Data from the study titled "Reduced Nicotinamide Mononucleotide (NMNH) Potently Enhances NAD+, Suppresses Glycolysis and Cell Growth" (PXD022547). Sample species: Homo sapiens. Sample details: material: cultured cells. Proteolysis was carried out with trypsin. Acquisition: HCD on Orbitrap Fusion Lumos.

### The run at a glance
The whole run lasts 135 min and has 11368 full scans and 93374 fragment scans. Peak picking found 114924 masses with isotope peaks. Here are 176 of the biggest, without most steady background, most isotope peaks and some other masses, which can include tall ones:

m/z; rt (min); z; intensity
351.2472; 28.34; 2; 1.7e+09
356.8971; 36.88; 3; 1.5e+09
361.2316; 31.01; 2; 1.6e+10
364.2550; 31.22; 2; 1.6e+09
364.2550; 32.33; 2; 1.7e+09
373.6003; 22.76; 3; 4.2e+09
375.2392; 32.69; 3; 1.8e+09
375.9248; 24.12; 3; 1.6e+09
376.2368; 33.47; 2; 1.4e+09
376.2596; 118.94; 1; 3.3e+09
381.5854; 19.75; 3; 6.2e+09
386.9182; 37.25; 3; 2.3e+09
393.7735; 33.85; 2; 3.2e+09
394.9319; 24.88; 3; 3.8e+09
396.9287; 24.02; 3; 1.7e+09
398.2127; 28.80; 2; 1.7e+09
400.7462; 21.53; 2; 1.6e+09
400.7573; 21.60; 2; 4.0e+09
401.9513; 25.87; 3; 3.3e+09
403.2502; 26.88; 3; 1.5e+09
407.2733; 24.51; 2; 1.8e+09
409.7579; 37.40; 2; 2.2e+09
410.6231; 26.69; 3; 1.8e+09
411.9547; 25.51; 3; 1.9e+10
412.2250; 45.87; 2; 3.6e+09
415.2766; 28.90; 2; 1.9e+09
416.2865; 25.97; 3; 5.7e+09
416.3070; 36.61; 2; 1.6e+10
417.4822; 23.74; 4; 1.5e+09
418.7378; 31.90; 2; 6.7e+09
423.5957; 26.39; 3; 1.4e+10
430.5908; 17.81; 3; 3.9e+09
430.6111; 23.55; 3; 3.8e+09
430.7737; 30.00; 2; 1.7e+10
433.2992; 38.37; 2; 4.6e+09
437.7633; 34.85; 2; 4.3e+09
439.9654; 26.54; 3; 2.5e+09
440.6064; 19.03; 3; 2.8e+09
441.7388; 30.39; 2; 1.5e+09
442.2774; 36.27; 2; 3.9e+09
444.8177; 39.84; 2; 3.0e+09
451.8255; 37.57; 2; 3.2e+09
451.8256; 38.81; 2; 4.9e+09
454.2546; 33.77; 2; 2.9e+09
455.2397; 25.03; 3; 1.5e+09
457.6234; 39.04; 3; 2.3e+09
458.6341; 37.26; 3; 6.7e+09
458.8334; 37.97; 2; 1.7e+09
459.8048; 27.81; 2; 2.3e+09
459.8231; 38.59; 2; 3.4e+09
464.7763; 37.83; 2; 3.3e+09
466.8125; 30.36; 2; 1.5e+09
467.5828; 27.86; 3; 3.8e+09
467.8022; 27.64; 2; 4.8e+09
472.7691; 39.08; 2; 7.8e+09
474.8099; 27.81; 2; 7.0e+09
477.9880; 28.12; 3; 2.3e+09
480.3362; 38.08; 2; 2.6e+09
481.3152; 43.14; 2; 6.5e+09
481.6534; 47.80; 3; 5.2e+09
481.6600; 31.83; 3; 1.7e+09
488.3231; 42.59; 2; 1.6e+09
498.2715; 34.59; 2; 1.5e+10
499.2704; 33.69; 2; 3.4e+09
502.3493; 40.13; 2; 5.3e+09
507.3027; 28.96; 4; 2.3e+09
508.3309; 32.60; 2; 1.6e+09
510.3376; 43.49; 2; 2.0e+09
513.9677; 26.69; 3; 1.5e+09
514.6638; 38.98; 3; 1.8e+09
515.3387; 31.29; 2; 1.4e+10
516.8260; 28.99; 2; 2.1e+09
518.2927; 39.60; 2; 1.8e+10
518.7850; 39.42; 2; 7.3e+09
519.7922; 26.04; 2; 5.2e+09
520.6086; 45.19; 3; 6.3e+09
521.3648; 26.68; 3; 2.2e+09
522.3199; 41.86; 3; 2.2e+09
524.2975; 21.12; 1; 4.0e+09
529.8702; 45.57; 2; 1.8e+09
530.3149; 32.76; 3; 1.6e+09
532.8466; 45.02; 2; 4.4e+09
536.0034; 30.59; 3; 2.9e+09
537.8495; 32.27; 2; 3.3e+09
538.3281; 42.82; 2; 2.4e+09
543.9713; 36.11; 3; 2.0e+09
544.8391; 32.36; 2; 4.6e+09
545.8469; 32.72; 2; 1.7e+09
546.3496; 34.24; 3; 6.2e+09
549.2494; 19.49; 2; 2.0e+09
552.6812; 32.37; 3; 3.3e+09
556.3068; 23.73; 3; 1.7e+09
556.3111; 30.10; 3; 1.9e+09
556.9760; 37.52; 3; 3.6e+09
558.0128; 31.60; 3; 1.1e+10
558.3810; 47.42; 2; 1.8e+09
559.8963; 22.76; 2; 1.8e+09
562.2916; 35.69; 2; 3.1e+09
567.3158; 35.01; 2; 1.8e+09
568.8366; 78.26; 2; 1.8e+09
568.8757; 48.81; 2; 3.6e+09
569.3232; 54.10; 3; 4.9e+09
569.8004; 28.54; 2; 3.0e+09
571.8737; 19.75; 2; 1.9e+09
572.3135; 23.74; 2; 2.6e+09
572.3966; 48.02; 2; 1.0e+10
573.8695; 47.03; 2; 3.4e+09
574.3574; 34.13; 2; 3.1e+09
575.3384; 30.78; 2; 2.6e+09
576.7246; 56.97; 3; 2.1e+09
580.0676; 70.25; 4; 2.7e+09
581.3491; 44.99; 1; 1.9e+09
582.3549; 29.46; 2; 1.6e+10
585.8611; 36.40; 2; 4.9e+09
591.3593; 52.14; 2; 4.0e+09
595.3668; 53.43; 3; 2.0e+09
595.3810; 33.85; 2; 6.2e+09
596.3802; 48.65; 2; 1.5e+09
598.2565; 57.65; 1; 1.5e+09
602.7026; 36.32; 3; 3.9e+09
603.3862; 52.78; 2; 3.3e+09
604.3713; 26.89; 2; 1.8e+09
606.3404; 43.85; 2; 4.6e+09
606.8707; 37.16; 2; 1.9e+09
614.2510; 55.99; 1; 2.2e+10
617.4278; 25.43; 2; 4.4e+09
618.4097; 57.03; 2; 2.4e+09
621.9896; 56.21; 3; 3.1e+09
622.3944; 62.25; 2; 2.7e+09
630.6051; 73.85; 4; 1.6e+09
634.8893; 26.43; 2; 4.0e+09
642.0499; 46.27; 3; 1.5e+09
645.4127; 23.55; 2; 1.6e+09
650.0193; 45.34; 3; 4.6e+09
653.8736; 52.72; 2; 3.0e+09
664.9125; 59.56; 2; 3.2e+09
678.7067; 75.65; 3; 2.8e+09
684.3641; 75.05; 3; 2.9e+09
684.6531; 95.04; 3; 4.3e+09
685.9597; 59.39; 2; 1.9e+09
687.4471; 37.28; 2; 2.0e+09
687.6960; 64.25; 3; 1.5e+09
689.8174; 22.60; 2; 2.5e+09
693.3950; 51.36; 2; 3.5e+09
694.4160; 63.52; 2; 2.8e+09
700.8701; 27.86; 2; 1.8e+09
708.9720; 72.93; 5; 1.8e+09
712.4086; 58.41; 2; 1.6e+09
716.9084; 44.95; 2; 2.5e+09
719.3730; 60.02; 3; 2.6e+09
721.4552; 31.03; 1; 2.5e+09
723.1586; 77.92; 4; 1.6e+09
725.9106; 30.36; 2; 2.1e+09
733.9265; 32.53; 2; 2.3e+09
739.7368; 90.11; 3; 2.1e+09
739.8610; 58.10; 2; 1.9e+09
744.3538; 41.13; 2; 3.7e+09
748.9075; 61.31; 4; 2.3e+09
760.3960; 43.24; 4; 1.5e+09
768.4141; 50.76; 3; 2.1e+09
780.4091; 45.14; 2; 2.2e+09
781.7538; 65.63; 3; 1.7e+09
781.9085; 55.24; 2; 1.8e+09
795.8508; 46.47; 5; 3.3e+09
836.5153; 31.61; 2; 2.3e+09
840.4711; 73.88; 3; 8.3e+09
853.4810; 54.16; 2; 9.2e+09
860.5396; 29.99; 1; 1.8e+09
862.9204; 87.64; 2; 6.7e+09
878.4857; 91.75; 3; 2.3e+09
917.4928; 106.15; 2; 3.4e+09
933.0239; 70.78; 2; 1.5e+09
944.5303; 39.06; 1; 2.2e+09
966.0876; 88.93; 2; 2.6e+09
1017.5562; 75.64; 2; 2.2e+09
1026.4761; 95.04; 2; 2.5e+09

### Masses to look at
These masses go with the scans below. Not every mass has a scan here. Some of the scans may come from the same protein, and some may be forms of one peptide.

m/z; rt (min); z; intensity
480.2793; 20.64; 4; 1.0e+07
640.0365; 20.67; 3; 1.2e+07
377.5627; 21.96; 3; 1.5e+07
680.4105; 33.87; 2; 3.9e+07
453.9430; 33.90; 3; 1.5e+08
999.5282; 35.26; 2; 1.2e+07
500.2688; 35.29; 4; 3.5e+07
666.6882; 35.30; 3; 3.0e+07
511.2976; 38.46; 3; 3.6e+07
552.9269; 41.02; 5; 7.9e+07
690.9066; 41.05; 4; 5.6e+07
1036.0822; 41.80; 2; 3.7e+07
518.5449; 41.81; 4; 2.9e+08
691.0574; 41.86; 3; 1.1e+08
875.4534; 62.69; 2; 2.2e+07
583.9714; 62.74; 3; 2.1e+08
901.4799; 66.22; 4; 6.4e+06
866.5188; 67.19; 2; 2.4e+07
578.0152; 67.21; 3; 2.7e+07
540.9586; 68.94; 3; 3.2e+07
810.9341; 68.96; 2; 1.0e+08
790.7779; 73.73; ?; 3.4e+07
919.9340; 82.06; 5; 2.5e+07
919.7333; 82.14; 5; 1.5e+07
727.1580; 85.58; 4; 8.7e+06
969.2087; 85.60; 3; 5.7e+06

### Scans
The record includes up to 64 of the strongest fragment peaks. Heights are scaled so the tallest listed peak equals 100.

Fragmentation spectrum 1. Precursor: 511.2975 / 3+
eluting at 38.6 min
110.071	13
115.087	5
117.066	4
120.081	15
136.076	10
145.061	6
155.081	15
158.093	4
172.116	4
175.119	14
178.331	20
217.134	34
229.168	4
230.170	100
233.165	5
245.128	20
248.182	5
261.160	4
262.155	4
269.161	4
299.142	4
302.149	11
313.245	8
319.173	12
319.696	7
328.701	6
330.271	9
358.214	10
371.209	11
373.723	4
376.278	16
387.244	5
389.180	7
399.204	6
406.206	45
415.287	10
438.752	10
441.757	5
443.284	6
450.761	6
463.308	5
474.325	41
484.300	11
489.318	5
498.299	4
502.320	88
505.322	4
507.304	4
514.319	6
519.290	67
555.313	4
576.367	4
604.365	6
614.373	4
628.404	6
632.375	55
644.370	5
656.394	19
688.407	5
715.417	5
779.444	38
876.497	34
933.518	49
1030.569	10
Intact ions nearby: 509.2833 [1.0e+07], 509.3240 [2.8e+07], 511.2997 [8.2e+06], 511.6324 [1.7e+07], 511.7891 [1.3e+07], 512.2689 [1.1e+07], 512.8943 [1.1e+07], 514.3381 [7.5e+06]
Fragment assignments:
y1 +R 175.119
y3 +GS 319.173
y4 +S 406.206
y5 +L 519.290
y6 +L 632.375
y7 +F 779.444
y8 +P 876.497
y8²⁺ 438.752
y9 +G 933.518
y10 +P 1030.569
b2 +SG 145.061
b3 +K(+229.16) 502.320
b5 +PG 656.394
b5²⁺ 328.701
b7²⁺ +PF 450.761
b8²⁺ +L 507.304
y1-NH3 158.093
y2-NH3 245.128
y3-NH3 302.149
y4-NH3 389.180
b5-H2O²⁺ 319.696
b7-H2O²⁺ 441.757
b8-H2O²⁺ 498.299
a2 117.066
a3 474.325
a5 628.404
internal-PG 155.081
internal-FL-CO 233.165
internal-FL 261.160
internal-PFL 358.214
internal-PGPF 399.204
internal-GK(+229.16) 415.287
immonium F 120.081
tag ion 230.170
Sequences that fit: {"SGK(+229.16)PGPFLLSGSR": "99%"}

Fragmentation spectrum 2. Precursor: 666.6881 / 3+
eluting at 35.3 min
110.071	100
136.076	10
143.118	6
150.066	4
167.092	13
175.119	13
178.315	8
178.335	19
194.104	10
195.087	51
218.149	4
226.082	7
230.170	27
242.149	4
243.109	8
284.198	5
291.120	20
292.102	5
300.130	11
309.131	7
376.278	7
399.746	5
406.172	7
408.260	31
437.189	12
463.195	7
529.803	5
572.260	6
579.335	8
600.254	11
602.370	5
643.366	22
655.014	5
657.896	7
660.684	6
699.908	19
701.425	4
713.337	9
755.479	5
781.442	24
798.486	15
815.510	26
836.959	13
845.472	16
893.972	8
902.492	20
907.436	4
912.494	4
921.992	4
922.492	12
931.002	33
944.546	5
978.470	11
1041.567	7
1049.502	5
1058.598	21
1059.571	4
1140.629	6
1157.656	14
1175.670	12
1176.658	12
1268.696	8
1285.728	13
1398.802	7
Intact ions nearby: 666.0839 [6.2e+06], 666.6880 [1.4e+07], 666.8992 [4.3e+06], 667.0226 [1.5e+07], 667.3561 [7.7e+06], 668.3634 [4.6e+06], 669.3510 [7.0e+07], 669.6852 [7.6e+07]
Fragment assignments:
y1 +R 175.119
y4 +PWK(+229.16) 815.510
y4²⁺ 408.260
y5 +E 944.546
y6 +N 1058.598
y6²⁺ 529.803
y7 +V 1157.656
y7²⁺ 579.335
y8 +Q 1285.728
y8²⁺ 643.366
y9 +I 1398.802
y9²⁺ 699.908
y10²⁺ +Y 781.442
y11²⁺ +Q 845.472
y12²⁺ +N 902.492
y13²⁺ +G 931.002
b2 +HG 195.087
b3 +N 309.131
b4 +Q 437.189
b5 +Y 600.254
b6 +I 713.337
y3-NH3 701.425
y4-NH3 798.486
y4-NH3²⁺ 399.746
y6-NH3 1041.567
y7-NH3 1140.629
y8-NH3 1268.696
y11-NH3²⁺ 836.959
y12-NH3²⁺ 893.972
y13-H2O²⁺ 921.992
y13-NH3²⁺ 922.492
b3-H2O 291.120
b3-NH3 292.102
a2 167.092
a5 572.260
parent-H2O³⁺ 660.684
internal-IQ 242.149
internal-NQ 243.109
internal-GNQ 300.130
internal-NQY 406.172
internal-GNQY 463.195
immonium H 110.071
immonium Y 136.076
tag ion 230.170
Sequences that fit: {"HGNQYIQVNEPWK(+229.16)R": "99%"}

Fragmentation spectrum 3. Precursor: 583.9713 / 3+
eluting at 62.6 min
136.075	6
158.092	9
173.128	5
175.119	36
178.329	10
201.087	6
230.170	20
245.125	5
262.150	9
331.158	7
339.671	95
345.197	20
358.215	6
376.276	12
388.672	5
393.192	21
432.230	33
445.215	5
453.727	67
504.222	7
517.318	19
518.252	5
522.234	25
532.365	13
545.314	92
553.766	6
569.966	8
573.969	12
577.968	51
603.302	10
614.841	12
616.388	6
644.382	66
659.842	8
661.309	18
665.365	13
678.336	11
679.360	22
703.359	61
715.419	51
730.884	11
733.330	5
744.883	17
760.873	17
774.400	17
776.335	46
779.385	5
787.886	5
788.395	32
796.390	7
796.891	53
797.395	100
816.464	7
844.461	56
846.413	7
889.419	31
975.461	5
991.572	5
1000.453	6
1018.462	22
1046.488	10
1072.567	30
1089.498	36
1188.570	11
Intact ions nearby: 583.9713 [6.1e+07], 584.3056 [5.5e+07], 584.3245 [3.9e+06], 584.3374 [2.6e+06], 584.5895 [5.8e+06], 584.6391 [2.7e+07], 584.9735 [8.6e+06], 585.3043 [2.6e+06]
Fragment assignments:
y1 +R 175.119
y2 +S 262.150
y3 +M 393.192
y4 +E 522.234
y5 +R 678.336
y5²⁺ 339.671
y7²⁺ +LD 453.727
y8²⁺ +E 518.252
y9²⁺ +A 553.766
y10²⁺ +V 603.302
y11²⁺ +I 659.842
y12²⁺ +S 703.359
b1 +(+229.16)-D 345.197
b2 +S 432.230
b3 +I 545.314
b4 +V 644.382
b5 +A 715.419
b6 +E 844.461
b8 +LD 1072.567
b9²⁺ +R 614.841
b10²⁺ +E 679.360
b11²⁺ +M 744.883
b12²⁺ +S 788.395
y1-NH3 158.092
y2-NH3 245.125
y4-H2O 504.222
y5-NH3 661.309
y5-NH3²⁺ 331.158
y6-NH3 776.335
y6-NH3²⁺ 388.672
y7-NH3 889.419
y7-NH3²⁺ 445.215
y8-NH3 1018.462
y9-NH3 1089.498
y10-NH3 1188.570
b12-H2O²⁺ 779.385
a3 517.318
a4 616.388
a6 816.464
parent-H2O³⁺ 577.968
internal-AE 201.087
tag ion 230.170
Sequences that fit: {"(+229.16)-DSIVAELDREMSR": "99%"}

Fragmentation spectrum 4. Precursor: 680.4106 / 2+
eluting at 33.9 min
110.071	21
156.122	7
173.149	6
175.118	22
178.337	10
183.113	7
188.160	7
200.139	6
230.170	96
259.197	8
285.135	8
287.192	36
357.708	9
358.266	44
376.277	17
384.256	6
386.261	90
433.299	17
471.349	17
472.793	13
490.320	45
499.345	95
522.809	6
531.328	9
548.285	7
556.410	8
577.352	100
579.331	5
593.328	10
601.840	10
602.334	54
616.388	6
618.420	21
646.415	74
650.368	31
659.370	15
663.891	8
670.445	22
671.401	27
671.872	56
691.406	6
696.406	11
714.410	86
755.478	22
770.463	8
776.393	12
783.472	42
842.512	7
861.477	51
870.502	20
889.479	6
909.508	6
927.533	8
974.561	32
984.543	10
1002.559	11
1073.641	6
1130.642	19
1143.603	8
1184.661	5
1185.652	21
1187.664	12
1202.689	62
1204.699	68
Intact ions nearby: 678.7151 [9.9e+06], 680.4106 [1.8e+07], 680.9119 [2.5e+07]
Fragment assignments:
y1 +K(+229.16) 376.277
y2 +G 433.299
y3 +G 490.320
y4 +S 577.352
y5 +H 714.410
y5²⁺ 357.708
y6 +F 861.477
y7 +L 974.561
y8 +V 1073.641
b1 +(+229.16)-G 287.192
b2 +V 386.261
b3 +L 499.345
b4 +F 646.415
b5 +H 783.472
b6 +S 870.502
b7 +G 927.533
b8 +G 984.543
y5-H2O 696.406
b7-H2O 909.508
a1 259.197
a2 358.266
a3 471.349
a4 618.420
a5 755.478
a6 842.512
parent-H2O²⁺ 671.401
internal-FH 285.135
immonium H 110.071
tag ion 230.170
Sequences that fit: {"(+229.16)-GVLFHSGGK(+229.16)": "99%"}

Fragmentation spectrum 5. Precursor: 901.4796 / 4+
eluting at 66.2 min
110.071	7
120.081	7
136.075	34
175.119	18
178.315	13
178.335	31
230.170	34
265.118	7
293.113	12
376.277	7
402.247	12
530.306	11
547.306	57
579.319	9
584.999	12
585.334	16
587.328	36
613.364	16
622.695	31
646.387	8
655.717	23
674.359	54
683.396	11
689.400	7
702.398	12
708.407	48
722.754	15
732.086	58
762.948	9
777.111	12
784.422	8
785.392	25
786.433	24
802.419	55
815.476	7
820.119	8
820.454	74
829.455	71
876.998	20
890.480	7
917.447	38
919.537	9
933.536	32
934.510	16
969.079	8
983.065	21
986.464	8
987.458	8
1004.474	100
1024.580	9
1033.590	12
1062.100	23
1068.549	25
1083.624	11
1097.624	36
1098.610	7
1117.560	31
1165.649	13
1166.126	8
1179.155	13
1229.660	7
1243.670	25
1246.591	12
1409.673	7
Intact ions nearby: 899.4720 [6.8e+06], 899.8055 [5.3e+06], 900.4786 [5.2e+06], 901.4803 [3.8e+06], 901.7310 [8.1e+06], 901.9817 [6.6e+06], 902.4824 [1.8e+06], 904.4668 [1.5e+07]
Fragment assignments:
y1 +R 175.119
y4 +GGL 402.247
y6 +GA 530.306
y7 +G 587.328
y8 +S 674.359
y9 +Q 802.419
y10 +D 917.447
y11 +S 1004.474
y12 +I 1117.560
y13 +E 1246.591
y14 +Y 1409.673
b8²⁺ 762.948
b9²⁺ +D 820.454
b9³⁺ 547.306
b10²⁺ +L 876.998
b10³⁺ 584.999
b11²⁺ +L 933.536
b11³⁺ 622.695
b12²⁺ +V 983.065
b12³⁺ 655.717
b13²⁺ +T 1033.590
b13³⁺ 689.400
b14²⁺ +G 1062.100
b14³⁺ 708.407
b15²⁺ +A 1097.624
b15³⁺ 732.086
b16²⁺ +Y 1179.155
b16³⁺ 786.433
b17²⁺ +E 1243.670
b17³⁺ 829.455
b20³⁺ +ISD 934.510
y9-NH3 785.392
y11-H2O 986.464
y11-NH3 987.458
b13-H2O²⁺ 1024.580
internal-YE-CO 265.118
internal-YE 293.113
immonium H 110.071
immonium Y 136.075
tag ion 230.170
b10³⁺ M+1 585.334
Sequences that fit: {"(+229.16)-C(+57.02)LREEIHK(+229.16)DLLVTGAYEISDQSGGAGGLR": "99%"}

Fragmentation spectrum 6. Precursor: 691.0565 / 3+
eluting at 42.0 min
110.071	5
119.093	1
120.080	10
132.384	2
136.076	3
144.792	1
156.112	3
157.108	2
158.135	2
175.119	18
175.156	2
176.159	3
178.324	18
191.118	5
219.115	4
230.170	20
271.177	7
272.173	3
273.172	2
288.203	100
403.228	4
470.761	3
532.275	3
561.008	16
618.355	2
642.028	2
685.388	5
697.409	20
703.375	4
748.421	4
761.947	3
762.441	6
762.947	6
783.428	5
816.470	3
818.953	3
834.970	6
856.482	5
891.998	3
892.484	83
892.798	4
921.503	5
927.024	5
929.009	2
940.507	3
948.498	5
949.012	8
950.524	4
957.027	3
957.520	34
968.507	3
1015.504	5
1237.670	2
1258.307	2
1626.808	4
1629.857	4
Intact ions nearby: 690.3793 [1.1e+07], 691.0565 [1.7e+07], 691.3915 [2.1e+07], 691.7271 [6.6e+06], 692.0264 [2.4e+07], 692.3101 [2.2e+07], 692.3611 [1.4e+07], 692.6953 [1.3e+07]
Fragment assignments:
y1 +R 175.119
y2 +L 288.203
y3 +D 403.228
y4 +E 532.275
y12²⁺ 927.024
y12³⁺ 618.355
b2 +FA 219.115
b5 +GDK(+229.16) 748.421
b7 +GY 968.507
b11²⁺ 834.970
b12²⁺ +D 892.484
b13²⁺ +L 949.012
y1-H2O 157.108
y2-NH3 271.177
b10-NH3²⁺ 761.947
b13-NH3²⁺ 940.507
a2 191.118
parent-NH3³⁺ 685.388
immonium F 120.080
immonium Y 136.076
tag ion 230.170
Sequences that fit: {"FAGDK(+229.16)GYLTK(+229.16)EDLR": "99%"}

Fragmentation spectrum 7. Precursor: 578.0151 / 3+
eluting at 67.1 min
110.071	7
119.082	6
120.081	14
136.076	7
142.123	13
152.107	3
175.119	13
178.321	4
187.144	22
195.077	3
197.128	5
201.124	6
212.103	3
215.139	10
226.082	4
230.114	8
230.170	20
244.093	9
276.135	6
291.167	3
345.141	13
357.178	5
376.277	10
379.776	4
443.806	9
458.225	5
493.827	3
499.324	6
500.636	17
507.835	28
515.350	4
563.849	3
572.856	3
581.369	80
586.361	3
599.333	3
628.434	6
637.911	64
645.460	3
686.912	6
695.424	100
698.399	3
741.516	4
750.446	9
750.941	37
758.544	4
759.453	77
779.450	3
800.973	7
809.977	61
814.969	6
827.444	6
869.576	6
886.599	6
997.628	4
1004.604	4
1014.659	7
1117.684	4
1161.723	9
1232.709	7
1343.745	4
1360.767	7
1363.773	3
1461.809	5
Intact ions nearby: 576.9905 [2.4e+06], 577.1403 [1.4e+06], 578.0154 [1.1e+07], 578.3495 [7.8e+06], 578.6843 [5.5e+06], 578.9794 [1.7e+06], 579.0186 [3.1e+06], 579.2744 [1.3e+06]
Fragment assignments:
y1 +R 175.119
y3 +LK(+229.16) 645.460
y4 +L 758.544
y4²⁺ 379.776
y5 +Q 886.599
y5²⁺ 443.806
y6 +Q 1014.659
y6²⁺ 507.835
y7 +F 1161.723
y7²⁺ 581.369
y8²⁺ +I 637.911
y9²⁺ +D 695.424
y10²⁺ +Q 759.453
y11²⁺ +T 809.977
b2 +IT 215.139
b4 +QD 458.225
y2-NH3 515.350
y3-NH3 628.434
y4-NH3 741.516
y5-NH3 869.576
y6-NH3 997.628
y6-NH3²⁺ 499.324
y7-NH3²⁺ 572.856
y9-NH3²⁺ 686.912
y10-H2O²⁺ 750.446
y10-NH3²⁺ 750.941
y11-H2O²⁺ 800.973
b2-H2O 197.128
a2 187.144
internal-TQ-H2O 212.103
internal-TQ 230.114
internal-QD 244.093
internal-FQ 276.135
internal-TQD 345.141
internal-QDI 357.178
immonium F 120.081
tag ion 230.170
Sequences that fit: {"ITQDIFQQLLK(+229.16)R": "99%"}

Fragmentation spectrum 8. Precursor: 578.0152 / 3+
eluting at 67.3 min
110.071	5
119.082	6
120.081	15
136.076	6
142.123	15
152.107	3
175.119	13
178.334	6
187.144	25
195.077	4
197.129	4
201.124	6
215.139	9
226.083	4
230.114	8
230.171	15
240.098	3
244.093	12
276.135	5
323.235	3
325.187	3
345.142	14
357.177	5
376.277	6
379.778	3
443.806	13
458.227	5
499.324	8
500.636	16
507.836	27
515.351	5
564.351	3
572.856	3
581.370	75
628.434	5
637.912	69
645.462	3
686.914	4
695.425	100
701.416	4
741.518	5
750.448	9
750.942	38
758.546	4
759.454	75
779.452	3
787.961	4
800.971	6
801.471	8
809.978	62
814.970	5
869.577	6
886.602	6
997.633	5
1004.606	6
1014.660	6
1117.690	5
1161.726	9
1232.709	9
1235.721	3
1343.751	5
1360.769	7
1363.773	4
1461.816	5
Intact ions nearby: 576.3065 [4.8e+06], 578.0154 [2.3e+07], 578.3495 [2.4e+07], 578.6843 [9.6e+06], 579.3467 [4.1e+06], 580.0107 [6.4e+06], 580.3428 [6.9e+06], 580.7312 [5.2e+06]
The same precursor as scan 7 and at about the same time. The peaks in common include that scan's y6, y6²⁺, y7, y7²⁺, y8²⁺, y9²⁺, y10²⁺ and y11²⁺.
Fragment assignments:
y1 +R 175.119
y3 +LK(+229.16) 645.462
y3²⁺ 323.235
y4 +L 758.546
y4²⁺ 379.778
y5 +Q 886.602
y5²⁺ 443.806
y6 +Q 1014.660
y6²⁺ 507.836
y7 +F 1161.726
y7²⁺ 581.370
y8²⁺ +I 637.912
y9²⁺ +D 695.425
y10²⁺ +Q 759.454
y11²⁺ +T 809.978
b2 +IT 215.139
b4 +QD 458.227
y2-NH3 515.351
y3-NH3 628.434
y4-NH3 741.518
y5-NH3 869.577
y6-NH3 997.633
y6-NH3²⁺ 499.324
y7-NH3²⁺ 572.856
y9-NH3²⁺ 686.914
y10-H2O²⁺ 750.448
y10-NH3²⁺ 750.942
y11-H2O²⁺ 800.971
y11-NH3²⁺ 801.471
b2-H2O 197.129
b3-H2O 325.187
a2 187.144
internal-TQ 230.114
internal-QD 244.093
internal-FQ 276.135
internal-TQD 345.142
internal-QDI 357.177
immonium F 120.081
tag ion 230.171
Sequences that fit: {"ITQDIFQQLLK(+229.16)R": "99%"}

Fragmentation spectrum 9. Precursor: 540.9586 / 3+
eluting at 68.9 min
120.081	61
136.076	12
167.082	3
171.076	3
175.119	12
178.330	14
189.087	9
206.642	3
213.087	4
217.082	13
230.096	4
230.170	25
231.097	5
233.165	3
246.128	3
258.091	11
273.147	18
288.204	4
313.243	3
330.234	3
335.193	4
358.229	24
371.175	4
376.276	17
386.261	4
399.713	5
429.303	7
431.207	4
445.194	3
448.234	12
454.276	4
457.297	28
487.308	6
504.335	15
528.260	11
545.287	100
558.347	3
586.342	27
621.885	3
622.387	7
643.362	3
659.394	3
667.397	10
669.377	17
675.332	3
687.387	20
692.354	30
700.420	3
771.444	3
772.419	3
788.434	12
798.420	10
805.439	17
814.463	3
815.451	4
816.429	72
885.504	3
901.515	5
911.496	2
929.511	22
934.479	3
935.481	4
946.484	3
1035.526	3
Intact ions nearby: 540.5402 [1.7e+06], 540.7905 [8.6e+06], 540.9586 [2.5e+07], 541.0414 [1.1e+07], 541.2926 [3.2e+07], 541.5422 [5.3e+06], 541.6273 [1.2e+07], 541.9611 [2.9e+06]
Fragment assignments:
y1 +R 175.119
y2 +L 288.204
y3 +C(+57.02) 448.234
y4 +P 545.287
y4²⁺ 273.147
y5 +F 692.354
y6 +L 805.439
y7 +E 934.479
y8 +T 1035.526
b1 +(+229.16)-Q 358.229
b2 +V 457.297
b3 +E 586.342
b4 +T 687.387
b5 +E 816.429
b6 +L 929.511
y3-NH3 431.207
y4-NH3 528.260
y5-NH3 675.332
b4-H2O 669.377
b5-H2O 798.420
b6-H2O 911.496
a1 330.234
a2 429.303
a3 558.347
a4 659.394
a5 788.434
a6 901.515
internal-ET-H2O 213.087
internal-PC(+57.02)-CO 230.096
internal-ET 231.097
internal-PC(+57.02) 258.091
internal-PC(+57.02)L 371.175
immonium F 120.081
tag ion 230.170
Sequences that fit: {"(+229.16)-QVETELFPC(+57.02)LR": "99%"}

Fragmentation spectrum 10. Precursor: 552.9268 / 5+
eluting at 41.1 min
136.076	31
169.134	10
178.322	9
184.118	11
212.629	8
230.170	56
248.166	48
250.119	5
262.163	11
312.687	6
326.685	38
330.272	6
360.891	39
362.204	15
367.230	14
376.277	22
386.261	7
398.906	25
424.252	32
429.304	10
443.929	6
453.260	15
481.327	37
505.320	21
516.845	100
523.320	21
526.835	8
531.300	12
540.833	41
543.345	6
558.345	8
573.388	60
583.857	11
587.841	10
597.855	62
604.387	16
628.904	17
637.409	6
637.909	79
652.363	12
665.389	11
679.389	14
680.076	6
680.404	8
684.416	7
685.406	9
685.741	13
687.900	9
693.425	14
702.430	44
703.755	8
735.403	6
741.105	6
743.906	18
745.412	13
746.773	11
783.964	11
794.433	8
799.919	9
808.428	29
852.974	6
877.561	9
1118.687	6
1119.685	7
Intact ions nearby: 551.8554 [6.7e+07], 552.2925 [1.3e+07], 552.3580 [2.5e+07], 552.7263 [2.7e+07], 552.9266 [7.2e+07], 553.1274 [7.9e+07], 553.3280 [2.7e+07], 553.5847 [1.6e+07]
Fragment assignments:
y1 +K(+229.16) 376.277
y2 +E 505.320
y3 +V 604.387
y4²⁺ +K(+229.16) 481.327
y5²⁺ +A 516.845
y6²⁺ +I 573.388
y7²⁺ +E 637.909
y8²⁺ +E 702.430
y9²⁺ +Y 783.964
y11³⁺ +K(+229.16)N 680.076
y12³⁺ +A 703.755
y13³⁺ +E 746.773
b1 +(+229.16)-H 367.230
b1²⁺ 184.118
b2 +G 424.252
b2²⁺ 212.629
b3 +V 523.320
b3²⁺ 262.163
b4 +E 652.363
b4²⁺ 326.685
b5²⁺ +A 362.204
b6²⁺ +K(+229.16) 540.833
b6³⁺ 360.891
b7²⁺ +N 597.855
b7³⁺ 398.906
b8²⁺ +Y 679.389
b8³⁺ 453.260
b9²⁺ +E 743.906
b10²⁺ +E 808.428
y7-H2O²⁺ 628.904
y8-H2O²⁺ 693.425
b10-NH3²⁺ 799.919
internal-AK(+229.16) 429.304
internal-AK(+229.16)N 543.345
internal-EAK(+229.16) 558.345
immonium Y 136.076
tag ion 230.170
Sequences that fit: {"(+229.16)-HGVEAK(+229.16)NYEEIAK(+229.16)VEK(+229.16)": "99%"}

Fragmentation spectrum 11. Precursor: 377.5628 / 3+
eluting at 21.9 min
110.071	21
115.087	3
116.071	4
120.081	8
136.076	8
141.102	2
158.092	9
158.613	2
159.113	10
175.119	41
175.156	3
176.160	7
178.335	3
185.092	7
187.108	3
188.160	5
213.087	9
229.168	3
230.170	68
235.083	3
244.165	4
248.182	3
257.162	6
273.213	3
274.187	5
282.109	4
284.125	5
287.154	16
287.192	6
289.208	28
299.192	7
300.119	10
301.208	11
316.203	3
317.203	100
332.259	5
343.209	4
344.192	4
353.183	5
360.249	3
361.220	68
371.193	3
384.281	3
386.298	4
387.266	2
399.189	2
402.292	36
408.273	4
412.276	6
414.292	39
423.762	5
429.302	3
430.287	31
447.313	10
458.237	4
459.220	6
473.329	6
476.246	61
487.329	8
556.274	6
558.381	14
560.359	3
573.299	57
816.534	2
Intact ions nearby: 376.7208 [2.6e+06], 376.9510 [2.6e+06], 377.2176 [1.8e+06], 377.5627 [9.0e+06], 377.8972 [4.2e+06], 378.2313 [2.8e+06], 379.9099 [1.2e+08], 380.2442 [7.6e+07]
Fragment assignments:
y1 +R 175.119
y2 +V 274.187
y3 +S 361.220
y4 +D 476.246
y5 +P 573.299
y5²⁺ 287.154
b3 +SLK(+229.16) 558.381
y1-NH3 158.092
y2-NH3 257.162
y3-H2O 343.209
y3-NH3 344.192
y4-H2O 458.237
y4-NH3 459.220
y5-NH3 556.274
internal-PDS-H2O 282.109
internal-PDS 300.119
internal-PDSV 399.189
tag ion 230.170
Sequences that fit: {"SLK(+229.16)PDSVR": "99%"}

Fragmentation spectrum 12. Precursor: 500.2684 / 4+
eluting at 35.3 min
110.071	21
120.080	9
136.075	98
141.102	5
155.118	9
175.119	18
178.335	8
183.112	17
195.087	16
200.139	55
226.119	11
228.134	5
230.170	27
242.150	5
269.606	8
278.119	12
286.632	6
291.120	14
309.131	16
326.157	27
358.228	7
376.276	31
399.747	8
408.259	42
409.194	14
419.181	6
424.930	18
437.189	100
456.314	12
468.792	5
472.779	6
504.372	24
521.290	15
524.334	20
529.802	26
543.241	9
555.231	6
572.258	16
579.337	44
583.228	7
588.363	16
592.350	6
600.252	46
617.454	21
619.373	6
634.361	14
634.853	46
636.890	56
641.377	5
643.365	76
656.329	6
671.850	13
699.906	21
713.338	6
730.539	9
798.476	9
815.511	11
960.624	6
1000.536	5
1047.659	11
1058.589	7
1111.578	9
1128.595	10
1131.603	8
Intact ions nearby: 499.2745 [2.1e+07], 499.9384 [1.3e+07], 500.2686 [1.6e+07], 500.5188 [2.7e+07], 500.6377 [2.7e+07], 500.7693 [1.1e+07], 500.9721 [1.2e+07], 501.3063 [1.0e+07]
Same neutral mass as scan 2, in a different charge state and at about the same time. The peaks in common include that scan's y1, y4, y4²⁺, y6, y6²⁺, y7²⁺, y8²⁺ and y9²⁺.
Fragment assignments:
y1 +R 175.119
y4 +PWK(+229.16) 815.511
y4²⁺ 408.259
y5²⁺ +E 472.779
y6 +N 1058.589
y6²⁺ 529.802
y7²⁺ +V 579.337
y8²⁺ +Q 643.365
y9²⁺ +I 699.906
y10³⁺ +Y 521.290
b2 +HG 195.087
b3 +N 309.131
b4 +Q 437.189
b5 +Y 600.252
b6 +I 713.338
y4-NH3 798.476
y4-NH3²⁺ 399.747
y8-H2O²⁺ 634.361
y8-NH3²⁺ 634.853
b3-H2O 291.120
b4-H2O 419.181
b5-NH3 583.228
a4 409.194
a5 572.258
internal-QV-CO 200.139
internal-QV 228.134
internal-IQ 242.150
immonium H 110.071
immonium Y 136.075
tag ion 230.170
Sequences that fit: {"HGNQYIQVNEPWK(+229.16)R": "99%"}

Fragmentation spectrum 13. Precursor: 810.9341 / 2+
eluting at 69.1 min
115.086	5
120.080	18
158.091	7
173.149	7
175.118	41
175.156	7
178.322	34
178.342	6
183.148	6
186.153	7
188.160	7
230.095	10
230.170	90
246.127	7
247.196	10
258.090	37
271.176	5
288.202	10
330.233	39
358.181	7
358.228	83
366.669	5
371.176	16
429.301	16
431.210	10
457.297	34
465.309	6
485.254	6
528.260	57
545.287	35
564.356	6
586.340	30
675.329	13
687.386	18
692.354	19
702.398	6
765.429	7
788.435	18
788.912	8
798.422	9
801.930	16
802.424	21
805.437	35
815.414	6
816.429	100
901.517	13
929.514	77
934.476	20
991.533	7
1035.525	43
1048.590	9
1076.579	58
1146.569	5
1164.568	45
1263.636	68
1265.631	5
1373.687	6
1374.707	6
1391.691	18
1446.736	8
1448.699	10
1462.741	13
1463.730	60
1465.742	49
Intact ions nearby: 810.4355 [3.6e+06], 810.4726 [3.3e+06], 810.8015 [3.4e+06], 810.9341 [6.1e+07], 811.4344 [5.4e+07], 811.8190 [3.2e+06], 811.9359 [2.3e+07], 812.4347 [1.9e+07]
Same neutral mass as scan 9, at another charge and at about the same time. The peaks in common include that scan's b6, y1, y2, y4, y5, y6, y7 and y8.
Fragment assignments:
y1 +R 175.118
y2 +L 288.202
y4 +PC(+57.02) 545.287
y5 +F 692.354
y6 +L 805.437
y7 +E 934.476
y8 +T 1035.525
y9 +E 1164.568
y10 +V 1263.636
b1 +(+229.16)-Q 358.228
b2 +V 457.297
b3 +E 586.340
b4 +T 687.386
b5 +E 816.429
b6 +L 929.514
b7 +F 1076.579
b10 +PC(+57.02)L 1446.736
y1-NH3 158.091
y2-NH3 271.176
y3-NH3 431.210
y4-NH3 528.260
y5-NH3 675.329
y9-H2O 1146.569
b5-H2O 798.422
a1 330.233
a2 429.301
a5 788.435
a6 901.517
a7 1048.590
parent-H2O²⁺ 801.930
parent-NH3²⁺ 802.424
internal-PC(+57.02)-CO 230.095
internal-PC(+57.02) 258.090
internal-PC(+57.02)L 371.176
immonium F 120.080
tag ion 230.170
Sequences that fit: {"(+229.16)-QVETELFPC(+57.02)LR": "99%"}

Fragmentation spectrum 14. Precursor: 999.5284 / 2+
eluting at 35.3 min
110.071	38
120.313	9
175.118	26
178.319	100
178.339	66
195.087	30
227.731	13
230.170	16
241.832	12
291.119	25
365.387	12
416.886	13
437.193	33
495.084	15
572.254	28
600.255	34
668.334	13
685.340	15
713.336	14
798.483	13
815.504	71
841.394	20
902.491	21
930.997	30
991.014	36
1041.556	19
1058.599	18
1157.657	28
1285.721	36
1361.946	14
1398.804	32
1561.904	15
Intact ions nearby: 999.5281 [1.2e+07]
The same neutral mass as scan 2, at another charge and at about the same time. Shared peaks include scan 2's y1, y4, y6, y7, y8, y9, y12²⁺ and y13²⁺.
Fragment assignments:
y1 +R 175.118
y4 +PWK(+229.16) 815.504
y6 +NE 1058.599
y7 +V 1157.657
y8 +Q 1285.721
y9 +I 1398.804
y12²⁺ +NQY 902.491
y13²⁺ +G 930.997
b2 +HG 195.087
b4 +NQ 437.193
b5 +Y 600.255
b6 +I 713.336
b7 +Q 841.394
y4-NH3 798.483
y6-NH3 1041.556
b3-H2O 291.119
a5 572.254
a6 685.340
parent-NH3²⁺ 991.014
immonium H 110.071
tag ion 230.170
Sequences that fit: {"HGNQYIQVNEPWK(+229.16)R": "99%"}

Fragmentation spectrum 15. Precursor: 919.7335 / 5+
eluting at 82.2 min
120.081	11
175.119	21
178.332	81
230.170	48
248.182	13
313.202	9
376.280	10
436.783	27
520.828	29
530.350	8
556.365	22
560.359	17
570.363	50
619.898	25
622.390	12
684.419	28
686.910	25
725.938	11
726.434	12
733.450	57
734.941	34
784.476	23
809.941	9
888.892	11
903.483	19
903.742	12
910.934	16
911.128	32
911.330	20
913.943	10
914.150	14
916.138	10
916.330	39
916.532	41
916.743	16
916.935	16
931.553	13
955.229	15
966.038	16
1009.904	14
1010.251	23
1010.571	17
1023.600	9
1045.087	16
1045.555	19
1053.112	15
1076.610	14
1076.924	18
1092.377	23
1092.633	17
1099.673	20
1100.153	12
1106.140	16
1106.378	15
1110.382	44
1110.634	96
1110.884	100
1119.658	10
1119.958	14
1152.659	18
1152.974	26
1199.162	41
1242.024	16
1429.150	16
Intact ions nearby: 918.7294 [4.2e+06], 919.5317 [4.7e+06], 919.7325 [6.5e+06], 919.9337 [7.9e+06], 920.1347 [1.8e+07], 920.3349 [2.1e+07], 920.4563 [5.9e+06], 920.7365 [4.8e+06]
Fragment assignments:
y1 +R 175.119
y9²⁺ 622.390
y10²⁺ +E 686.910
y12²⁺ +MD 809.941
y15²⁺ +QAL 966.038
y19²⁺ 1199.162
y23³⁺ 1009.904
y25³⁺ +TV 1076.610
y27³⁺ +VE 1152.659
b4²⁺ 436.783
b6²⁺ +PA 520.828
b7²⁺ +V 570.363
b8²⁺ +V 619.898
b9²⁺ +E 684.419
b10²⁺ +T 734.941
b11²⁺ +V 784.476
b15²⁺ 1099.673
b15³⁺ 733.450
b20³⁺ 931.553
b21³⁺ +A 955.229
b10-H2O²⁺ 725.938
b10-NH3²⁺ 726.434
parent-H2O⁵⁺ 916.138
parent-NH3⁵⁺ 916.330
internal-TAK(+229.16) 530.350
tag ion 230.170
parent-NH3⁵⁺ M+1 916.532
Sequences that fit: {"(+229.16)-TSPK(+229.16)PAVVETVTTAK(+229.16)PQQIQALMDEVTK(+229.16)QGNIVR": "90%"}

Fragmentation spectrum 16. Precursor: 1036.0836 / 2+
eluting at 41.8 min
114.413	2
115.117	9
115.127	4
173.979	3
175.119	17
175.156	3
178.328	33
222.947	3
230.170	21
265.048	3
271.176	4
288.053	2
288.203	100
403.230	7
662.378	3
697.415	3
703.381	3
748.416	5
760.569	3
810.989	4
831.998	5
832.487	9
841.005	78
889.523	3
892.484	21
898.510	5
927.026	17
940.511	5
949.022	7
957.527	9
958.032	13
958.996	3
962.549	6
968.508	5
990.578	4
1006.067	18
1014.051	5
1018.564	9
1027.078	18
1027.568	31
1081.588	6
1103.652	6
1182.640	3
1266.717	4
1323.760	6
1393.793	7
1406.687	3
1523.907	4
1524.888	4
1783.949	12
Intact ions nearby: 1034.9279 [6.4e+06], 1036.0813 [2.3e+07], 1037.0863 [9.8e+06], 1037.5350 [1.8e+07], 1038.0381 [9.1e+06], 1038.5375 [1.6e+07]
Same neutral mass as scan 6, in a different charge state and at about the same time. Recurring here: scan 6's b5, b7, b12²⁺, b13²⁺, y1, y2, y3 and y12²⁺.
Fragment assignments:
y1 +R 175.119
y2 +L 288.203
y3 +D 403.230
y5 +K(+229.16)E 889.523
y6 +T 990.578
y7 +L 1103.652
y8 +Y 1266.717
y9 +G 1323.760
y9²⁺ 662.378
y10²⁺ +K(+229.16) 841.005
y11²⁺ +D 898.510
y12²⁺ +G 927.026
y13²⁺ +A 962.549
b5 748.416
b7 +GY 968.508
b8 +L 1081.588
b9 +T 1182.640
b12 +K(+229.16)ED 1783.949
b12²⁺ 892.484
b13²⁺ +L 949.022
y2-NH3 271.176
y10-H2O²⁺ 831.998
y10-NH3²⁺ 832.487
b13-NH3²⁺ 940.511
parent-H2O²⁺ 1027.078
parent-NH3²⁺ 1027.568
internal-TK(+229.16)ED 703.381
tag ion 230.170
Sequences that fit: {"FAGDK(+229.16)GYLTK(+229.16)EDLR": "99%"}

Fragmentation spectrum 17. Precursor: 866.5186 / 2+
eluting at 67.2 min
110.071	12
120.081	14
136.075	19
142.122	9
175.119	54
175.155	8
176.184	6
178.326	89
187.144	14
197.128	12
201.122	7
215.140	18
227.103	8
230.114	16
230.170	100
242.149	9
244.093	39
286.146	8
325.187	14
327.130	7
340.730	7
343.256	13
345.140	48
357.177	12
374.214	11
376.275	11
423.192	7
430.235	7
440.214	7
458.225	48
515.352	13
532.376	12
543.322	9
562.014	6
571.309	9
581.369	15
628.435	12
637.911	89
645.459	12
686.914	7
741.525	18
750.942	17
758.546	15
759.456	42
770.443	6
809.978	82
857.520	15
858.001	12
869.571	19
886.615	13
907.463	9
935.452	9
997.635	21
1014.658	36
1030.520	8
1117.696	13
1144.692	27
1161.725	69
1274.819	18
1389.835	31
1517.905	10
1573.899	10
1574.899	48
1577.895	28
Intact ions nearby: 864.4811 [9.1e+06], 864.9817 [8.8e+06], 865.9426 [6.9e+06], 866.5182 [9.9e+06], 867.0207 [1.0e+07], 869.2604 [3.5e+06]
Same neutral mass as scan 7, in a different charge state and at about the same time. Shared peaks include that scan's y4, y5, y6, y7, y7²⁺, y8²⁺, y10²⁺ and y11²⁺.
Fragment assignments:
y1 +R 175.119
y2 +K(+229.16) 532.376
y3 +L 645.459
y4 +L 758.546
y5 +Q 886.615
y6 +Q 1014.658
y7 +F 1161.725
y7²⁺ 581.369
y8 +I 1274.819
y8²⁺ 637.911
y9 +D 1389.835
y10 +Q 1517.905
y10²⁺ 759.456
y11²⁺ +T 809.978
b2 +IT 215.140
b4 +QD 458.225
b5 +I 571.309
y2-NH3 515.352
y3-NH3 628.435
y4-NH3 741.525
y5-NH3 869.571
y6-NH3 997.635
y7-NH3 1144.692
y9-NH3²⁺ 686.914
y10-NH3²⁺ 750.942
b2-H2O 197.128
b3-H2O 325.187
b4-H2O 440.214
a2 187.144
parent-H2O²⁺ 857.520
parent-NH3²⁺ 858.001
internal-TQ 230.114
internal-QL 242.149
internal-QD 244.093
internal-TQD-H2O 327.130
internal-TQD 345.140
internal-QDI 357.177
immonium F 120.081
tag ion 230.170
Sequences that fit: {"ITQDIFQQLLK(+229.16)R": "99%"}

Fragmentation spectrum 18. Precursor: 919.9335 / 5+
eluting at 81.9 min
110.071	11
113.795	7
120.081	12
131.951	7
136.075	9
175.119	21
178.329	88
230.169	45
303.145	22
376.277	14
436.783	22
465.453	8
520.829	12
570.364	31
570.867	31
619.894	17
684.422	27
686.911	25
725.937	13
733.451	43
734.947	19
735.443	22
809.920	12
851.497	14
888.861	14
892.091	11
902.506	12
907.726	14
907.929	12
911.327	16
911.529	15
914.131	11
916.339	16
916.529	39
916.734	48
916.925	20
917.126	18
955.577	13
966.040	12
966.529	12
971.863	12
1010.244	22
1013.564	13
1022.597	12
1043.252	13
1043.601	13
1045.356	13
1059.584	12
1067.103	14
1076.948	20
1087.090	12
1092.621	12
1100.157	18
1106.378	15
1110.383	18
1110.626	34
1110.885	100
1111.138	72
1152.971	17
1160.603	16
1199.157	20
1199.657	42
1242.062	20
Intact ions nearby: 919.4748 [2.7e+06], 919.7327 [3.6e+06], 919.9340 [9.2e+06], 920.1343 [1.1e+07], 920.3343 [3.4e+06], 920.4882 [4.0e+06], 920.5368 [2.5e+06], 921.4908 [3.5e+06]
Fragment assignments:
y1 +R 175.119
y10²⁺ 686.911
y15²⁺ 966.040
y19²⁺ 1199.157
b4²⁺ 436.783
b6²⁺ +PA 520.829
b7²⁺ +V 570.364
b8²⁺ +V 619.894
b9²⁺ +E 684.422
b10²⁺ +T 734.947
b15³⁺ 733.451
b19³⁺ 888.861
y16-H2O²⁺ 1013.564
b10-H2O²⁺ 725.937
parent-NH3⁵⁺ 916.339
tag ion 230.169
b7²⁺ M+1 570.867
b10²⁺ M+1 735.443
y19²⁺ M+1 1199.657
Sequences that fit: {"(+229.16)-TSPK(+229.16)PAVVETVTTAK(+229.16)PQQIQALMDEVTK(+229.16)QGNIVR isolated at M+1": "85%"}

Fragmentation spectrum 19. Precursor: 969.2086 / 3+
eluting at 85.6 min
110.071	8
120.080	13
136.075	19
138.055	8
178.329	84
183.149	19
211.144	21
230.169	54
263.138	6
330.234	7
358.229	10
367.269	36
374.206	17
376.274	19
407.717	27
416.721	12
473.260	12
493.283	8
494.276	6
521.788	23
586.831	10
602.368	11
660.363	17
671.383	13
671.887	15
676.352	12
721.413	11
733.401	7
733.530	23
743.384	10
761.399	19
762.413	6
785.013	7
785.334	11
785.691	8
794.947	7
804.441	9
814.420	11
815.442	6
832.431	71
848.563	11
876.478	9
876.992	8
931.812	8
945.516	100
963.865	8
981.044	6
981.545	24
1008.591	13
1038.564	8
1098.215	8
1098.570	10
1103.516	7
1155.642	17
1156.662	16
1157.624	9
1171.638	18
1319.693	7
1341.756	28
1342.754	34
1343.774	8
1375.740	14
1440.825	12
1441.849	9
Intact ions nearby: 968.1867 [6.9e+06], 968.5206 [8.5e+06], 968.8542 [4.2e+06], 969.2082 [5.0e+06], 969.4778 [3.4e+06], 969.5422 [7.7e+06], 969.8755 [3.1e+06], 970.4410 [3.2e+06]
Fragment assignments:
y1 +K(+229.16) 376.274
y2 +K(+229.16) 733.530
y2²⁺ 367.269
y3 +D 848.563
y4 +C(+57.02) 1008.591
y5 +Y 1171.638
y7 +GL 1341.756
y7²⁺ 671.383
y8 +V 1440.825
y12²⁺ 981.044
b1 +(+229.16)-Q 358.229
b6 761.399
b7 +A 832.431
b8 +L 945.516
b10 +PL 1155.642
b6-H2O 743.384
b7-H2O 814.420
a1 330.234
a6 733.401
a7 804.441
internal-LP-CO 183.149
internal-LP 211.144
internal-PLY 374.206
immonium F 120.080
immonium Y 136.075
tag ion 230.169
y7²⁺ M+1 671.887
y7 M+1 1342.754
Sequences that fit: {"(+229.16)-QSGGTTALPLYFVGLYC(+57.02)DK(+229.16)K(+229.16)": "99%"}

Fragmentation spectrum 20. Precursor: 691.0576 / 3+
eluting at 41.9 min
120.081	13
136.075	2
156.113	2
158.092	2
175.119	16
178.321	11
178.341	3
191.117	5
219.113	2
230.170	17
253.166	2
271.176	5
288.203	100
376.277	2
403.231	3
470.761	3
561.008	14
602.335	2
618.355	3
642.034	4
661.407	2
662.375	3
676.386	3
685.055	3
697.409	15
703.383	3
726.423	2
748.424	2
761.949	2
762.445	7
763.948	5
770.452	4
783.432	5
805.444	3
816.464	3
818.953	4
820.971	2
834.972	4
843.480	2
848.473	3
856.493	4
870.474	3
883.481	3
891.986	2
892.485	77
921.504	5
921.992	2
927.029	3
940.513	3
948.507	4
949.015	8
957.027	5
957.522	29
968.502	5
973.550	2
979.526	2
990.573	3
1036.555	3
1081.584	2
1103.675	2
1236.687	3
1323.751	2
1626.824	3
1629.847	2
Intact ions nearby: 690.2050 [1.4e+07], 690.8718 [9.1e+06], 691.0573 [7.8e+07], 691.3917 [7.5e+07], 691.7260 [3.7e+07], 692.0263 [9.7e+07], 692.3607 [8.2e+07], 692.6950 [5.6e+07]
Same neutral mass as scan 16, at another charge and at about the same time. Shared peaks include scan 16's y1, y2, y3, y6, y7, y9, y9²⁺ and y12²⁺.
Fragment assignments:
y1 +R 175.119
y2 +L 288.203
y3 +D 403.231
y6 +TK(+229.16)E 990.573
y7 +L 1103.675
y9 +GY 1323.751
y9²⁺ 662.375
y12²⁺ +GDK(+229.16) 927.029
y12³⁺ 618.355
y13³⁺ +A 642.034
b2 +FA 219.113
b5 +GDK(+229.16) 748.424
b6 +G 805.444
b7 +Y 968.502
b8 +L 1081.584
b10²⁺ +TK(+229.16) 770.452
b11²⁺ +E 834.972
b12²⁺ +D 892.485
b13²⁺ +L 949.015
y1-NH3 158.092
y2-NH3 271.176
y6-NH3 973.550
b10-NH3²⁺ 761.949
b12-H2O²⁺ 883.481
b13-NH3²⁺ 940.513
a2 191.117
parent-H2O³⁺ 685.055
internal-K(+229.16)ED 602.335
internal-TK(+229.16)ED 703.383
immonium F 120.081
immonium Y 136.075
tag ion 230.170
Sequences that fit: {"FAGDK(+229.16)GYLTK(+229.16)EDLR": "99%"}

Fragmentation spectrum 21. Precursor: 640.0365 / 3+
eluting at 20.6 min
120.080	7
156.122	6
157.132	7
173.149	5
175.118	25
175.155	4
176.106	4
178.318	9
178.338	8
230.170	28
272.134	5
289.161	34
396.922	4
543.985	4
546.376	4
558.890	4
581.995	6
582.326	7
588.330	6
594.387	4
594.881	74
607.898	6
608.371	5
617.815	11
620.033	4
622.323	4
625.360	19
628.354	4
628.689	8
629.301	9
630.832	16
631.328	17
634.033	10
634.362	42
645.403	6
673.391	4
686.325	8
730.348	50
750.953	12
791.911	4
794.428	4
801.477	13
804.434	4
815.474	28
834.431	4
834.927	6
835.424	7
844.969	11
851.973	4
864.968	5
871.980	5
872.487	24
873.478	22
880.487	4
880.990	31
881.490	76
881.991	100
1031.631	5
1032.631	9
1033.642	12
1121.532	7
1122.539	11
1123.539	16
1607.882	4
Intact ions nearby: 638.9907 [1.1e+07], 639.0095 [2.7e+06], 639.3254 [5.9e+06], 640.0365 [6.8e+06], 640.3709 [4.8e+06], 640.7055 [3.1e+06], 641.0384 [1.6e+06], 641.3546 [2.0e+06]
Fragment assignments:
y1 +R 175.118
y2 +N 289.161
y5 +PNE 629.301
y6 +T 730.348
b4²⁺ 594.881
b5²⁺ +T 645.403
b7²⁺ +PN 750.953
b8²⁺ +E 815.474
y2-NH3 272.134
parent-H2O³⁺ 634.033
parent-NH3³⁺ 634.362
tag ion 230.170
Sequences that fit: {"(+229.16)-K(+229.16)EK(+229.16)DTPNENR": "99%"}

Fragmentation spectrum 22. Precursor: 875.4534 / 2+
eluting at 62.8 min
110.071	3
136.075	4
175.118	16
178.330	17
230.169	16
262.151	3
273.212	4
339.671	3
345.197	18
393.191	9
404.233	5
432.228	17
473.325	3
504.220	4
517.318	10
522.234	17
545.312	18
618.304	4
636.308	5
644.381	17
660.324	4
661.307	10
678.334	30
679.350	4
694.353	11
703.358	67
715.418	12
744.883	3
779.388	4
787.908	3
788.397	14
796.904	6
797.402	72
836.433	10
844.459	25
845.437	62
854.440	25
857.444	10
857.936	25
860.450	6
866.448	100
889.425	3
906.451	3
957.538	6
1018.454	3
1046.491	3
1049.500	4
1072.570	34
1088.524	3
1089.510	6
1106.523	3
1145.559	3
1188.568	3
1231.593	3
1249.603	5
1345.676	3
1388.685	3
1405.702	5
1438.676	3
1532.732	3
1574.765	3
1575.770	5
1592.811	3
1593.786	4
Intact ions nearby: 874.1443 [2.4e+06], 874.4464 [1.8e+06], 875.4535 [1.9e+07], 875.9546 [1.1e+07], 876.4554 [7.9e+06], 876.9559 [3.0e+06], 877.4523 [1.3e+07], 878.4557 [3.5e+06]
The same neutral mass as scan 3, in a different charge state and at about the same time. Recurring here: scan 3's b11²⁺, b12²⁺, y1, y2, y3, y4, y5 and y12²⁺.
Fragment assignments:
y1 +R 175.118
y2 +S 262.151
y3 +M 393.191
y4 +E 522.234
y5 +R 678.334
y7 +LD 906.451
y9 +AE 1106.523
y12 +SIV 1405.702
y12²⁺ 703.358
b1 +(+229.16)-D 345.197
b2 +S 432.228
b3 +I 545.312
b4 +V 644.381
b5 +A 715.418
b6 +E 844.459
b7 +L 957.538
b8 +D 1072.570
b11²⁺ +REM 744.883
b12²⁺ +S 788.397
y4-H2O 504.220
y5-H2O 660.324
y5-NH3 661.307
y7-NH3 889.425
y8-NH3 1018.454
y10-NH3 1188.568
y12-NH3 1388.685
y12-H2O²⁺ 694.353
b12-H2O²⁺ 779.388
a2 404.233
a3 517.318
parent-H2O²⁺ 866.448
tag ion 230.169
Sequences that fit: {"(+229.16)-DSIVAELDREMSR": "99%"}

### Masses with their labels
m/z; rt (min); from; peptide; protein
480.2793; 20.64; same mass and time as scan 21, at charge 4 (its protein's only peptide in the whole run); (+229.16)-K(+229.16)EK(+229.16)DTPNENR; SUZ12 (rests on one peptide)
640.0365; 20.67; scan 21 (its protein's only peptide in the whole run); (+229.16)-K(+229.16)EK(+229.16)DTPNENR; SUZ12 (rests on one peptide)
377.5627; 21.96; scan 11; SLK(+229.16)PDSVR; AKR7A2 (or a close relative)
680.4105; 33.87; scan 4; (+229.16)-GVLFHSGGK(+229.16); PAFAH1B1
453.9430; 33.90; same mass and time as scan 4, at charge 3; (+229.16)-GVLFHSGGK(+229.16); PAFAH1B1
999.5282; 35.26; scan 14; HGNQYIQVNEPWK(+229.16)R; MARS1
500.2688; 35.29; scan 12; HGNQYIQVNEPWK(+229.16)R; MARS1
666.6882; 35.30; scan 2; HGNQYIQVNEPWK(+229.16)R; MARS1
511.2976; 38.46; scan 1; SGK(+229.16)PGPFLLSGSR; PAFAH1B1
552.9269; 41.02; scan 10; (+229.16)-HGVEAK(+229.16)NYEEIAK(+229.16)VEK(+229.16); TMED10
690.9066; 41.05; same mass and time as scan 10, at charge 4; (+229.16)-HGVEAK(+229.16)NYEEIAK(+229.16)VEK(+229.16); TMED10
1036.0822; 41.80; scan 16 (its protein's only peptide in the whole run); FAGDK(+229.16)GYLTK(+229.16)EDLR; S100A10 (rests on one peptide)
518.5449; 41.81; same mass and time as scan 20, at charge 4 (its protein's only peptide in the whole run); FAGDK(+229.16)GYLTK(+229.16)EDLR; S100A10 (rests on one peptide)
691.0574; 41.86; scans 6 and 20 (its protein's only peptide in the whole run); FAGDK(+229.16)GYLTK(+229.16)EDLR; S100A10 (rests on one peptide)
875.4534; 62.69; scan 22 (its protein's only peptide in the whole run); (+229.16)-DSIVAELDREMSR; COPE (rests on one peptide)
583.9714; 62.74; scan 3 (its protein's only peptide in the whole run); (+229.16)-DSIVAELDREMSR; COPE (rests on one peptide)
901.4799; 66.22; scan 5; (+229.16)-C(+57.02)LREEIHK(+229.16)DLLVTGAYEISDQSGGAGGLR; TMED10
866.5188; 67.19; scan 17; ITQDIFQQLLK(+229.16)R; MARS1
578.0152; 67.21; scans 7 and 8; ITQDIFQQLLK(+229.16)R; MARS1
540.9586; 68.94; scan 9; (+229.16)-QVETELFPC(+57.02)LR; AKR7A2 (or a close relative)
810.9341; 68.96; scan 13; (+229.16)-QVETELFPC(+57.02)LR; AKR7A2 (or a close relative)
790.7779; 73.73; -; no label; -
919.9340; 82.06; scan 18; (+229.16)-TSPK(+229.16)PAVVETVTTAK(+229.16)PQQIQALMDEVTK(+229.16)QGNIVR isolated at M+1; MARS1
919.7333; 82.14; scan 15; (+229.16)-TSPK(+229.16)PAVVETVTTAK(+229.16)PQQIQALMDEVTK(+229.16)QGNIVR; MARS1
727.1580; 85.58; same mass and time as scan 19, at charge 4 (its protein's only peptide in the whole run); (+229.16)-QSGGTTALPLYFVGLYC(+57.02)DK(+229.16)K(+229.16); MRPL44 (rests on one peptide)
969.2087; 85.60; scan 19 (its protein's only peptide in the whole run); (+229.16)-QSGGTTALPLYFVGLYC(+57.02)DK(+229.16)K(+229.16); MRPL44 (rests on one peptide)

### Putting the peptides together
- Scans 1 and 4: 2 peptides of Platelet-activating factor acetylhydrolase IB subunit beta (PAFAH1B1, P43034). These scans cover residues 304-316 and 343-351 of its 410 residues.
- Scans 2, 7, 8, 12, 14, 15, 17 and 18: 3 peptides of Methionine--tRNA ligase, cytoplasmic (MARS1, P56192). These scans cover residues 365-376, 714-727 and 824-857 of its 900 residues.
- Scans 5 and 10: 2 peptides of Transmembrane emp24 domain-containing protein 10 (TMED10, P49755). These scans cover residues 43-71 and 128-143 of its 219 residues.
- Scans 9, 11 and 13: 2 peptides of Aflatoxin B1 aldehyde reductase member 2 (AKR7A2, O43488). These scans cover residues 113-120 and 206-216 of its 359 residues. Each could also come from a close relative.